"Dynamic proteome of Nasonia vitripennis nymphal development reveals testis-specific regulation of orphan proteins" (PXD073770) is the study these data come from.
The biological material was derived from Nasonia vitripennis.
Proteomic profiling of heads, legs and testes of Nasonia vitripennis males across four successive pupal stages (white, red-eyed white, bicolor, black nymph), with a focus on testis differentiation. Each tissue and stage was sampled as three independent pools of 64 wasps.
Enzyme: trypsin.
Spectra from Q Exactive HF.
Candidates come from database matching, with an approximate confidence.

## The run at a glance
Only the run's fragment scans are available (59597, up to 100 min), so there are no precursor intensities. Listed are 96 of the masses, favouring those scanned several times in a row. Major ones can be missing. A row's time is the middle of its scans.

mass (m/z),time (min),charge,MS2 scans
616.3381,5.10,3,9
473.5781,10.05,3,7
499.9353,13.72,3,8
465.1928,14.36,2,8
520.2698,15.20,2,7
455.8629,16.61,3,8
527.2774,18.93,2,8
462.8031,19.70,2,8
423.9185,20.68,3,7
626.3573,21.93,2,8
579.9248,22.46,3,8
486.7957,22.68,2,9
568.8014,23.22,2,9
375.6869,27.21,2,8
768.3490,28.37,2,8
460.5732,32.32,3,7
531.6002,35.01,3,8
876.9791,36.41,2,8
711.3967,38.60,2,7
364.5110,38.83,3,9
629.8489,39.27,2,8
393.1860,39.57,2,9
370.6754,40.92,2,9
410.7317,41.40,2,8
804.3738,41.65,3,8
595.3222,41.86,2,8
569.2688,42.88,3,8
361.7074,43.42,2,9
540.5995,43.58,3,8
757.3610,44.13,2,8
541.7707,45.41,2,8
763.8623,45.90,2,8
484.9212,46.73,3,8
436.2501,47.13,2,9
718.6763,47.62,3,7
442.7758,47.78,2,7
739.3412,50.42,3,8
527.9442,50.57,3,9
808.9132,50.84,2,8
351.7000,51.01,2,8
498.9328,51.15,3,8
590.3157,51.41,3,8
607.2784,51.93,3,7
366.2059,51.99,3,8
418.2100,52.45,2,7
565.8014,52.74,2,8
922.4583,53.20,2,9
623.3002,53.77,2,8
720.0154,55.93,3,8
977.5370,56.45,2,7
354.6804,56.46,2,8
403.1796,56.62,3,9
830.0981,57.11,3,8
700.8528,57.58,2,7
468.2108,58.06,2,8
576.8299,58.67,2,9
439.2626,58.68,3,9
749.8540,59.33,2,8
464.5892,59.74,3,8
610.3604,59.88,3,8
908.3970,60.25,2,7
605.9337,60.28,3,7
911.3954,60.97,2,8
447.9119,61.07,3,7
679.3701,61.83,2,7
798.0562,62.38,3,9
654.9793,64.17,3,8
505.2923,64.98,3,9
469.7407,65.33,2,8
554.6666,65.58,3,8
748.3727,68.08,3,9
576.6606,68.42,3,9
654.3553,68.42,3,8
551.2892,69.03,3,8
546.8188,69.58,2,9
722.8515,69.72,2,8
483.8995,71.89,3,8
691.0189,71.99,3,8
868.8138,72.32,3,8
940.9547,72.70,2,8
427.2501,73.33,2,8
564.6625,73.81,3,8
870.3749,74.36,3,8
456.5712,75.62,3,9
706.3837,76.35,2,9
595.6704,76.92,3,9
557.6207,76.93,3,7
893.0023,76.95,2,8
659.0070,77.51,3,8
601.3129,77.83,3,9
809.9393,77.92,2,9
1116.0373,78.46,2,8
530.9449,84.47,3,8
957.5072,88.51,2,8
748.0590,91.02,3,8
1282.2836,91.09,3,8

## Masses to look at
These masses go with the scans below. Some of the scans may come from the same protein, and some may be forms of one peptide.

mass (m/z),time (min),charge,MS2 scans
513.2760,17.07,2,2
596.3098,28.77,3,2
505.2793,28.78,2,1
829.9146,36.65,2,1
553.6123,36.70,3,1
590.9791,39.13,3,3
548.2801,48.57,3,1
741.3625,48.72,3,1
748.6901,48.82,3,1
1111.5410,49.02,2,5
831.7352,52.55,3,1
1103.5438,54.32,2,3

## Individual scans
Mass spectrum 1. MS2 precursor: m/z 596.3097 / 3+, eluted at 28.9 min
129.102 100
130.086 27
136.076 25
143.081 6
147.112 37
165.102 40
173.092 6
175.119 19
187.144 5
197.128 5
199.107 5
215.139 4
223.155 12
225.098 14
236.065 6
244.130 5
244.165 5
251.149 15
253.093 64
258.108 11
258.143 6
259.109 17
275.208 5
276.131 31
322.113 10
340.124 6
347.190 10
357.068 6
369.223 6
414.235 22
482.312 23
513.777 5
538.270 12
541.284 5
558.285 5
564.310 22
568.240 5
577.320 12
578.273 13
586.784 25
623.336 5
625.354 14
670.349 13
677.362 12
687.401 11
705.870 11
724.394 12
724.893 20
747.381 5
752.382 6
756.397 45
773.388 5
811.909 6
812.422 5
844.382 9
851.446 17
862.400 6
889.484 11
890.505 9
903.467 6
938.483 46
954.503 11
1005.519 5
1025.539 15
Potential peptides: {"FQTAADKASFM[Oxidation]GQLKK": "confident, 99%"}
Protein: 60S ribosomal protein L3 (A0A7M7HF12)
Ion assignments: 147.112 y1 +K | 275.208 y2 +K | 954.503 y8 | 1025.539 y9 +A | 577.320 y10 2+ +K | 670.349 y12 2+ +AD | 705.870 y13 2+ +A | 756.397 y14 2+ +T | 276.131 b2 +FQ | 129.102 y1-H2O | 130.086 y1-NH3 | 890.505 y8-CH4SO | 724.394 y14-CH4SO 2+ | 747.381 y14-H2O 2+ | 259.109 b2-NH3 | 811.909 b15-H2O 2+ | 244.130 int. TAA | 258.108 int. AAD | 724.893 y14-CH4SO 2+ iso1
Likely interfering peptide: DHSVELYAEK [z=2] - 253.093 b2 | 340.124 b3 | 347.190 y3 | 623.336 y5 | 752.382 y6 | 844.382 b7 | 851.446 y7 | 938.483 y8

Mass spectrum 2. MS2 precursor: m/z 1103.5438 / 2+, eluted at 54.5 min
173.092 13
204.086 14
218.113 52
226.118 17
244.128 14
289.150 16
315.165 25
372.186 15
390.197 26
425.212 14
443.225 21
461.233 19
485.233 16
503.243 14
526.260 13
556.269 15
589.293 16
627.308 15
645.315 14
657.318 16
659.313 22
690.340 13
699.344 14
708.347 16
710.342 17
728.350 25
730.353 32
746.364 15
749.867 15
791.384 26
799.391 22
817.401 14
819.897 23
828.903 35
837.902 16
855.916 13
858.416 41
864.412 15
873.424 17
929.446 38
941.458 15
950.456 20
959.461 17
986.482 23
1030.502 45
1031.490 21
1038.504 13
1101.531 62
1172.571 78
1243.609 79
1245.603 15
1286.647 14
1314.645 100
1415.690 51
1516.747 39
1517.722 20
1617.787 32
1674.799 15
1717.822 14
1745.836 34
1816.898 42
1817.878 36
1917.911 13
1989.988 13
Potential peptides: {"MREELAQATAAAATTTGAATAAQ": "confident, 98%"}
Protein: 60S ribosomal protein L3 (A0A7M7HF12)
Ion assignments: 218.113 y2 +AQ | 289.150 y3 +A | 390.197 y4 +T | 461.233 y5 +A | 589.293 y7 +GA | 690.340 y8 +T | 791.384 y9 +T | 659.313 b5 | 730.353 b6 +A | 858.416 b7 +Q | 929.446 b8 +A | 1030.502 b9 +T | 1101.531 b10 +A | 1172.571 b11 +A | 1243.609 b12 +A | 1314.645 b13 +A | 1415.690 b14 +T | 708.347 b14 2+ | 1516.747 b15 +T | 1617.787 b16 +T | 1674.799 b17 +G | 837.902 b17 2+ | 1745.836 b18 +A | 873.424 b18 2+ | 1816.898 b19 +A | 1917.911 b20 +T | 959.461 b20 2+ | 372.186 y4-H2O | 443.225 y5-H2O | 699.344 b14-H2O 2+ | 749.867 b15-H2O 2+ | 828.903 b17-H2O 2+ | 864.412 b18-H2O 2+ | 950.456 b20-H2O 2+ | 986.482 b21-NH3 2+ | 1286.647 a13 | 173.092 int. AT | 226.118 int. ATA-H2O | 244.128 int. ATA | 315.165 int. ATAA

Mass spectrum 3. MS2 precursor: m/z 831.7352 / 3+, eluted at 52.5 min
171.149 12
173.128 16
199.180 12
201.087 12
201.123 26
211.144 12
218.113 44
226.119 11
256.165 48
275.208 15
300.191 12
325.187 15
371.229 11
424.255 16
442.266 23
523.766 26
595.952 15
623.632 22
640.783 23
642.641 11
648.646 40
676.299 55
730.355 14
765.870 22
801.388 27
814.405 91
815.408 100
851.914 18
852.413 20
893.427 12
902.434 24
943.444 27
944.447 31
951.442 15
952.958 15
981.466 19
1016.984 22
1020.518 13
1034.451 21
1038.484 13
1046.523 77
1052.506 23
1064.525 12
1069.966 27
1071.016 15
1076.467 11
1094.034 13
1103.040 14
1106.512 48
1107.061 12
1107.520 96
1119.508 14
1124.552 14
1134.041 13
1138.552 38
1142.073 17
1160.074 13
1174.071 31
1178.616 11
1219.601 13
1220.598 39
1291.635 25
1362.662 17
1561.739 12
Relative to scan 2, the neutral mass is about 287.11 Da heavier. Shared peaks include that scan's y2. Shifted by that mass, divided by the ion's charge: that scan's b14 2+ to 851.914 (b16 2+ here), b17 2+ to 981.466 (b19 2+ here), b18 2+ to 1016.984 (b20 2+ here), b20 2+ to 1103.040 (b22 2+ here).
Potential peptides: {"DRM[Oxidation]REELAQATAAAATTTGAATAAQ": "confident, 99%"}
Protein: 60S ribosomal protein L3 (A0A7M7HF12)
Ion assignments: 218.113 y2 +AQ | 730.355 b13 2+ | 765.870 b14 2+ +A | 801.388 b15 2+ +A | 851.914 b16 2+ +T | 902.434 b17 2+ +T | 952.958 b18 2+ +T | 981.466 b19 2+ +G | 1016.984 b20 2+ +A | 1052.506 b21 2+ +A | 1103.040 b22 2+ +T | 1138.552 b23 2+ +A | 1174.071 b24 2+ +A | 201.087 y2-NH3 | 893.427 b17-H2O 2+ | 944.447 b18-NH3 2+ | 1094.034 b22-H2O 2+ | 852.413 b16 2+ iso1
Likely interfering peptide: TVVAAIYEPPQESTR [z=2] - 201.123 b2 | 300.191 b3 | 371.229 b4 | 442.266 b5 | 814.405 y7 | 943.444 y8 | 1106.512 y9 | 1219.601 y10

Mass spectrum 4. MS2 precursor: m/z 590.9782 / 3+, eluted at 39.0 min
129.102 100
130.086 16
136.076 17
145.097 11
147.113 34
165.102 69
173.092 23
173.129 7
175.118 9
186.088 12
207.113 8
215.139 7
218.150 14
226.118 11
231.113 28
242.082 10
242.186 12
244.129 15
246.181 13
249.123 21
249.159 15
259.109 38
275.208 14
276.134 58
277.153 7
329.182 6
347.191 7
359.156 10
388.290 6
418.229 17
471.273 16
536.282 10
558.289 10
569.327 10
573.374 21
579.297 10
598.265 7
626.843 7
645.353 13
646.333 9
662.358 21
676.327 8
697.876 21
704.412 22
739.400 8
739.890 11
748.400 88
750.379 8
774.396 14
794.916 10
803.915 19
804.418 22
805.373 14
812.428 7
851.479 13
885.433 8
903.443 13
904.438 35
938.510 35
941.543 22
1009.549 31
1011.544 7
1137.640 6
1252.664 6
Compared with scan 1, this peptide measures about 15.99 Da lighter. The peaks in common include that scan's b2, y1 and y2. Moved by the same mass, divided by the ion's charge: that scan's y8 to 938.510, y9 to 1009.549, y10 2+ to 569.327, y12 2+ to 662.358, y13 2+ to 697.876.
Potential peptides: {"FQTAADKASFMGQLKK": "confident, 99%"}
Protein: 60S ribosomal protein L3 (A0A7M7HF12)
Ion assignments: 147.113 y1 +K | 275.208 y2 +K | 388.290 y3 +L | 573.374 y5 +GQ | 704.412 y6 +M | 851.479 y7 +F | 938.510 y8 +S | 1009.549 y9 +A | 1137.640 y10 +K | 569.327 y10 2+ | 1252.664 y11 +D | 626.843 y11 2+ | 662.358 y12 2+ +A | 697.876 y13 2+ +A | 748.400 y14 2+ +T | 812.428 y15 2+ +Q | 276.134 b2 +FQ | 129.102 y1-H2O | 130.086 y1-NH3 | 739.400 y14-H2O 2+ | 739.890 y14-NH3 2+ | 259.109 b2-NH3 | 145.097 int. TA-CO | 173.092 int. TA | 186.088 int. GQ | 242.186 int. LK | 244.129 int. DK | 359.156 int. TAAD

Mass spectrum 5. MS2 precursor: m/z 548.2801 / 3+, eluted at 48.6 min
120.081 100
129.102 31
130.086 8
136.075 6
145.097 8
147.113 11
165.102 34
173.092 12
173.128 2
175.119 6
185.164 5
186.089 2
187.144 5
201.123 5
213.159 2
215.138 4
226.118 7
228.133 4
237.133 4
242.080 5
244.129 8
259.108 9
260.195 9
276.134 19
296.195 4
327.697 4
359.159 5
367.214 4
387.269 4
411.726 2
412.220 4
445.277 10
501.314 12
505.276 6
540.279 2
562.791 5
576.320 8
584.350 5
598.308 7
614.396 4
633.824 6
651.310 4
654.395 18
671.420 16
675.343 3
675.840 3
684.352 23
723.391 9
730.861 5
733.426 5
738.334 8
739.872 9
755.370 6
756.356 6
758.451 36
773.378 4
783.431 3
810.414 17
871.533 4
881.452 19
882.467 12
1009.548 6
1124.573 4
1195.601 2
Compared with scan 4, this peptide measures about 128.09 Da lighter. Recurring here: that scan's b2 and y1. Moved by the same mass: that scan's y3 to 260.195 (y2 here), y5 to 445.277 (y4 here), y6 to 576.320 (y5 here), y7 to 723.391 (y6 here), y8 to 810.414 (y7 here).
Potential peptides: {"FQTAADKASFMGQLK": "confident, 99%"}
Protein: 60S ribosomal protein L3 (A0A7M7HF12)
Ion assignments: 147.113 y1 +K | 260.195 y2 +L | 445.277 y4 +GQ | 576.320 y5 +M | 723.391 y6 +F | 810.414 y7 +S | 881.452 y8 +A | 1009.548 y9 +K | 505.276 y9 2+ | 1124.573 y10 +D | 562.791 y10 2+ | 1195.601 y11 +A | 598.308 y11 2+ | 633.824 y12 2+ +A | 684.352 y13 2+ +T | 276.134 b2 +FQ | 129.102 y1-H2O | 130.086 y1-NH3 | 675.343 y13-H2O 2+ | 675.840 y13-NH3 2+ | 259.108 b2-NH3 | 145.097 int. TA-CO | 173.092 int. TA | 186.089 int. GQ | 244.129 int. DK | 120.081 immonium F
Likely interfering peptide: QATKDAGTISGLNVLR [z=3] - 175.119 y1 | 387.269 y3 | 501.314 y4 | 614.396 y5 | 671.420 y6 | 758.451 y7 | 773.378 b8 | 871.533 y8

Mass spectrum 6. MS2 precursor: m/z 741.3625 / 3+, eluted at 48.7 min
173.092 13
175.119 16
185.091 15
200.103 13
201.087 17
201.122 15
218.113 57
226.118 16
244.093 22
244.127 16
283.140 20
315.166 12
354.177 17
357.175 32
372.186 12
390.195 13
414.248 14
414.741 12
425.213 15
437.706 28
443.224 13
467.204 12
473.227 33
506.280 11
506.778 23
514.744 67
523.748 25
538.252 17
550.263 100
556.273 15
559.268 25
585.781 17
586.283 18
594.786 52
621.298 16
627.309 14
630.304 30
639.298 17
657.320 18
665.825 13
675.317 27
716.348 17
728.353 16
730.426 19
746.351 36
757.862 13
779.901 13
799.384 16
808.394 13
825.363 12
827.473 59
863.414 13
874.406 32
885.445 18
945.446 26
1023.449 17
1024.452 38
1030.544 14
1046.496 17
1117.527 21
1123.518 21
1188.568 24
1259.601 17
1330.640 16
Against scan 2, this peptide measures about 15.99 Da heavier. Recurring here: scan 2's y2 and y4. Shifted by that mass: scan 2's b5 to 675.317, b6 to 746.351, b7 to 874.406, b8 to 945.446, b9 to 1046.496.
Potential peptides: {"M[Oxidation]REELAQATAAAATTTGAATAAQ": "confident, 99%"}
Protein: 60S ribosomal protein L3 (A0A7M7HF12)
Ion assignments: 218.113 y2 +AQ | 390.195 y4 +TA | 675.317 b5 | 746.351 b6 +A | 874.406 b7 +Q | 437.706 b7 2+ | 945.446 b8 +A | 473.227 b8 2+ | 1046.496 b9 +T | 523.748 b9 2+ | 1117.527 b10 +A | 559.268 b10 2+ | 1188.568 b11 +A | 594.786 b11 2+ | 1259.601 b12 +A | 630.304 b12 2+ | 1330.640 b13 +A | 665.825 b13 2+ | 716.348 b14 2+ +T | 200.103 y2-H2O | 201.087 y2-NH3 | 372.186 y4-H2O | 443.224 y5-H2O | 514.744 b9-H2O 2+ | 550.263 b10-H2O 2+ | 585.781 b11-H2O 2+ | 621.298 b12-H2O 2+ | 757.862 b15-H2O 2+ | 808.394 b16-H2O 2+ | 173.092 int. AT | 226.118 int. ATA-H2O | 244.127 int. ATA | 315.166 int. ATAA | 586.283 b11-H2O 2+ iso1

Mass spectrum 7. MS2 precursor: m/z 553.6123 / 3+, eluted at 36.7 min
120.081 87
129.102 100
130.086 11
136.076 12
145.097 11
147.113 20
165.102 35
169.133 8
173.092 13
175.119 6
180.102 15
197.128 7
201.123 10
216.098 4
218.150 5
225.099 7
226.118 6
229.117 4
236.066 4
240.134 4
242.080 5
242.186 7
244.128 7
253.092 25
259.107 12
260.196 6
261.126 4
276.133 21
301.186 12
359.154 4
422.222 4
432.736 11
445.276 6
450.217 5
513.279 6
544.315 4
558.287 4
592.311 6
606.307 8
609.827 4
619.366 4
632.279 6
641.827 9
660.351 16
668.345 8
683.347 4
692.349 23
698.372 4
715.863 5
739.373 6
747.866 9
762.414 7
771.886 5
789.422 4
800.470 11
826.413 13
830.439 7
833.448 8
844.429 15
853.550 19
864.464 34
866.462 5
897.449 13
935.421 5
Compared with scan 5, the neutral mass is about 16.00 Da heavier. Recurring here: that scan's b2, y1, y2 and y4. Shifted by that mass, divided by the ion's charge: scan 5's y5 to 592.311, y6 to 739.373, y7 to 826.413, y8 to 897.449, y9 2+ to 513.279.
Potential peptides: {"FQTAADKASFM[Oxidation]GQLK": "confident, 99%"}
Protein: 60S ribosomal protein L3 (A0A7M7HF12)
Ion assignments: 147.113 y1 +K | 260.196 y2 +L | 445.276 y4 +GQ | 592.311 y5 +M[Oxidation] | 739.373 y6 +F | 826.413 y7 +S | 897.449 y8 +A | 513.279 y9 2+ +K | 606.307 y11 2+ +AD | 641.827 y12 2+ +A | 692.349 y13 2+ +T | 276.133 b2 +FQ | 129.102 y1-H2O | 130.086 y1-NH3 | 242.186 y2-H2O | 762.414 y7-CH4SO | 833.448 y8-CH4SO | 609.827 y12-CH4SO 2+ | 660.351 y13-CH4SO 2+ | 683.347 y13-H2O 2+ | 259.107 b2-NH3 | 226.118 int. TAA-H2O | 244.128 int. TAA | 359.154 int. TAAD | 120.081 immonium F

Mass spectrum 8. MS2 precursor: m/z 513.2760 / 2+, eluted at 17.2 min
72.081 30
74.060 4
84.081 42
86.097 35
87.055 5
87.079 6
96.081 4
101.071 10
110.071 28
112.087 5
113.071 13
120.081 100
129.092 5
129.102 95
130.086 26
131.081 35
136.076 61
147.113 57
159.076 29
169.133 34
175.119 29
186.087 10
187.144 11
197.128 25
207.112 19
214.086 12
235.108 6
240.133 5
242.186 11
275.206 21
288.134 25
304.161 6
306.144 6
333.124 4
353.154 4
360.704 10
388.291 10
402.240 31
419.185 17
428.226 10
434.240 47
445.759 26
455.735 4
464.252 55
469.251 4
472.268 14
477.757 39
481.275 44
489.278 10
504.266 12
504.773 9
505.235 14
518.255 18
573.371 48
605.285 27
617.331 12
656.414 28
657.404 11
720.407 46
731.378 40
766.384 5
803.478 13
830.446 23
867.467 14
Compared with scan 4, the neutral mass is about 745.38 Da lighter. Shared peaks include scan 4's y1, y2, y3 and y5.
Potential peptides: {"ASFM[Oxidation]GQLKK": "confident, 99%"}
Protein: 60S ribosomal protein L3 (A0A7M7HF12)
Ion assignments: 147.113 y1 +K | 275.206 y2 +K | 388.291 y3 +L | 573.371 y5 +GQ | 720.407 y6 +M[Oxidation] | 360.704 y6 2+ | 867.467 y7 +F | 434.240 y7 2+ | 477.757 y8 2+ +S | 159.076 b2 +AS | 306.144 b3 +F | 129.102 y1-H2O | 130.086 y1-NH3 | 803.478 y7-CH4SO | 402.240 y7-CH4SO 2+ | 445.759 y8-CH4SO 2+ | 288.134 b3-H2O | 131.081 a2 | 481.275 p-CH4SO 2+ | 504.266 p-H2O 2+ | 333.124 int. M[Oxidation]GQ | 84.081 immonium K-NH3 | 86.097 immonium L/I | 101.071 immonium Q | 120.081 immonium F
Likely interfering peptide: GTGHPSDNYSVDRE [z=3] - 304.161 y2 | 353.154 b4 | 419.185 y3 | 518.255 y4 | 605.285 y5

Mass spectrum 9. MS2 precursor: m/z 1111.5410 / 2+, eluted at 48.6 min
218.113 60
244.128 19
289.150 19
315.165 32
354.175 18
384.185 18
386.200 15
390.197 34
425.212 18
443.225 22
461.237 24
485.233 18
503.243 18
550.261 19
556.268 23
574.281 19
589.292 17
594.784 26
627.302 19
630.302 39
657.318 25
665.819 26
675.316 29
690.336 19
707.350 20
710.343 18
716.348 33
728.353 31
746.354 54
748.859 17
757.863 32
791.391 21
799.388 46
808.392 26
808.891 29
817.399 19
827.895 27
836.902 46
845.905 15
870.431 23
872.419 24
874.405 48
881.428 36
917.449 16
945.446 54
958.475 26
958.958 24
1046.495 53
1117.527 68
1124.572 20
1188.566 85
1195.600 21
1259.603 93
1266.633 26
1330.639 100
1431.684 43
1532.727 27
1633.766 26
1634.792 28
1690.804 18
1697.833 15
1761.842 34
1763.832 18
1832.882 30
The same neutral mass as scan 6, at another charge and at about the same time. Recurring here: scan 6's b11 2+, b12, b12 2+, b13, b13 2+, b14 2+, y2 and y4.
Potential peptides: {"M[Oxidation]REELAQATAAAATTTGAATAAQ": "confident, 98%"}
Protein: 60S ribosomal protein L3 (A0A7M7HF12)
Ion assignments: 218.113 y2 +AQ | 289.150 y3 +A | 390.197 y4 +T | 461.237 y5 +A | 589.292 y7 +GA | 690.336 y8 +T | 791.391 y9 +T | 675.316 b5 | 746.354 b6 +A | 874.405 b7 +Q | 945.446 b8 +A | 1046.495 b9 +T | 1117.527 b10 +A | 1188.566 b11 +A | 594.784 b11 2+ | 1259.603 b12 +A | 630.302 b12 2+ | 1330.639 b13 +A | 665.819 b13 2+ | 1431.684 b14 +T | 716.348 b14 2+ | 1532.727 b15 +T | 1633.766 b16 +T | 817.399 b16 2+ | 1690.804 b17 +G | 845.905 b17 2+ | 1761.842 b18 +A | 881.428 b18 2+ | 1832.882 b19 +A | 443.225 y5-H2O | 1124.572 b11-CH4SO | 1195.600 b12-CH4SO | 657.318 b13-NH3 2+ | 707.350 b14-H2O 2+ | 757.863 b15-H2O 2+ | 808.392 b16-H2O 2+ | 808.891 b16-NH3 2+ | 836.902 b17-H2O 2+ | 1697.833 b18-CH4SO | 872.419 b18-H2O 2+ | 958.475 b20-H2O 2+ | 958.958 b20-NH3 2+ | 917.449 a8 | 244.128 int. ATA | 315.165 int. ATAA

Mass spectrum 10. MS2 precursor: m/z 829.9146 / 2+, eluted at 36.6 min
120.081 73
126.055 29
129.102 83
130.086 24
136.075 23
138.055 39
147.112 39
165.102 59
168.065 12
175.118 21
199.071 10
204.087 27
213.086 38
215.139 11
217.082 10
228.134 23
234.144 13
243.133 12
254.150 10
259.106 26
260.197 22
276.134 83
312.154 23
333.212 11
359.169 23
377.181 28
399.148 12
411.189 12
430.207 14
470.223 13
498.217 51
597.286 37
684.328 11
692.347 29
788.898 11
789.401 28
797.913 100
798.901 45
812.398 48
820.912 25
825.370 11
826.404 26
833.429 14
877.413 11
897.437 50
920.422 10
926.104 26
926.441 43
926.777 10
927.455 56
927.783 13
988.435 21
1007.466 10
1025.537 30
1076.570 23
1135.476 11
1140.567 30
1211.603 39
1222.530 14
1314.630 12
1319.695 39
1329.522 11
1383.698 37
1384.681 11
The same neutral mass as scan 7, in a different charge state and at about the same time. The peaks in common include scan 7's b2, y1, y2, y7, y8 and y13 2+.
Potential peptides: {"FQTAADKASFM[Oxidation]GQLK": "confident, 99%"}
Protein: 60S ribosomal protein L3 (A0A7M7HF12)
Ion assignments: 147.112 y1 +K | 260.197 y2 +L | 826.404 y7 | 897.437 y8 +A | 1025.537 y9 +K | 1140.567 y10 +D | 1211.603 y11 +A | 1383.698 y13 +TA | 692.347 y13 2+ | 276.134 b2 +FQ | 377.181 b3 +T | 129.102 y1-H2O | 130.086 y1-NH3 | 1076.570 y10-CH4SO | 1319.695 y13-CH4SO | 259.106 b2-NH3 | 359.169 b3-H2O | 430.207 b4-H2O | 797.913 p-CH4SO 2+ | 820.912 p-H2O 2+ | 120.081 immonium F

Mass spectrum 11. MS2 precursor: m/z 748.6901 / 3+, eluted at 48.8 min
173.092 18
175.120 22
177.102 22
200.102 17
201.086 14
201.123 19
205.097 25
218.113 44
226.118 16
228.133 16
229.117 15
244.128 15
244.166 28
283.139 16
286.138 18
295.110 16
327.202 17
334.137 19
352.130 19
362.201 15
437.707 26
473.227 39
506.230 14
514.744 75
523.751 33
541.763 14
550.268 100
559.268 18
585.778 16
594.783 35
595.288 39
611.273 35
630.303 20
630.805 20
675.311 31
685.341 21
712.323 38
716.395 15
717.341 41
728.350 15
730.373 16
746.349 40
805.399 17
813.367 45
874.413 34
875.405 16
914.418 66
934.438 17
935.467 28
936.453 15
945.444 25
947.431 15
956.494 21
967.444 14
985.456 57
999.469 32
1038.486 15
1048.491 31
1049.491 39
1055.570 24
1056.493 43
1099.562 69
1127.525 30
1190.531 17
Potential peptides: not identified

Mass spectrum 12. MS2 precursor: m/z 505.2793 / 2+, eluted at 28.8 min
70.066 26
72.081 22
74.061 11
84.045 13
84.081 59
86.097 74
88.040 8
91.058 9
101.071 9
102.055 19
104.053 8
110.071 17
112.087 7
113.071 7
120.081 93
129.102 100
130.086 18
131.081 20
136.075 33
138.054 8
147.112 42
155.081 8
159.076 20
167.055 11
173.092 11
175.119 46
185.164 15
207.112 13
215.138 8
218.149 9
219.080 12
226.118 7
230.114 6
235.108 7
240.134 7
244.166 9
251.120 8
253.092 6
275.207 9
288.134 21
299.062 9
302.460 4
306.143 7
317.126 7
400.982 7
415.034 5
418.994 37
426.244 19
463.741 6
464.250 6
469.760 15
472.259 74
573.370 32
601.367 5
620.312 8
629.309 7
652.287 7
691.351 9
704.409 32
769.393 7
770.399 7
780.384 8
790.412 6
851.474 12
Against scan 8, this peptide measures about 15.99 Da lighter. The peaks in common include that scan's b2, b3, y1, y2 and y5. Moved by the same mass, divided by the ion's charge: scan 8's y6 to 704.409, y7 to 851.474, y7 2+ to 426.244, y8 2+ to 469.760.
Potential peptides: {"ASFMGQLKK": "confident, 99%"}
Protein: 60S ribosomal protein L3 (A0A7M7HF12)
Ion assignments: 147.112 y1 +K | 275.207 y2 +K | 573.370 y5 +GQL | 704.409 y6 +M | 851.474 y7 +F | 426.244 y7 2+ | 469.760 y8 2+ +S | 159.076 b2 +AS | 306.143 b3 +F | 129.102 y1-H2O | 130.086 y1-NH3 | 288.134 b3-H2O | 131.081 a2 | 317.126 int. MGQ | 84.045 immonium Q-NH3 | 84.081 immonium K-NH3 | 86.097 immonium L/I | 101.071 immonium Q | 104.053 immonium M | 120.081 immonium F

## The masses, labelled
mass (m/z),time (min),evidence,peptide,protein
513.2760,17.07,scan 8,ASFM[Oxidation]GQLKK,60S ribosomal protein L3 (A0A7M7HF12)
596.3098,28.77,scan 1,FQTAADKASFM[Oxidation]GQLKK,60S ribosomal protein L3 (A0A7M7HF12)
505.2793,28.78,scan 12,ASFMGQLKK,60S ribosomal protein L3 (A0A7M7HF12)
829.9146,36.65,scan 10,FQTAADKASFM[Oxidation]GQLK,60S ribosomal protein L3 (A0A7M7HF12)
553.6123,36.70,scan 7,FQTAADKASFM[Oxidation]GQLK,60S ribosomal protein L3 (A0A7M7HF12)
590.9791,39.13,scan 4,FQTAADKASFMGQLKK,60S ribosomal protein L3 (A0A7M7HF12)
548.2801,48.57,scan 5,FQTAADKASFMGQLK,60S ribosomal protein L3 (A0A7M7HF12)
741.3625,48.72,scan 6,M[Oxidation]REELAQATAAAATTTGAATAAQ,60S ribosomal protein L3 (A0A7M7HF12)
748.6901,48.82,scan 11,unlabelled,-
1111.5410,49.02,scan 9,M[Oxidation]REELAQATAAAATTTGAATAAQ,60S ribosomal protein L3 (A0A7M7HF12)
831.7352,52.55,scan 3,DRM[Oxidation]REELAQATAAAATTTGAATAAQ,60S ribosomal protein L3 (A0A7M7HF12)
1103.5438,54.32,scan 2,MREELAQATAAAATTTGAATAAQ,60S ribosomal protein L3 (A0A7M7HF12)

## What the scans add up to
- Scans 1, 2, 3, 4, 5, 6, 7, 8, 9, 10 and 12: 5 peptides of 60S ribosomal protein L3 (A0A7M7HF12). These scans cover residues 366-406 of its 406 residues.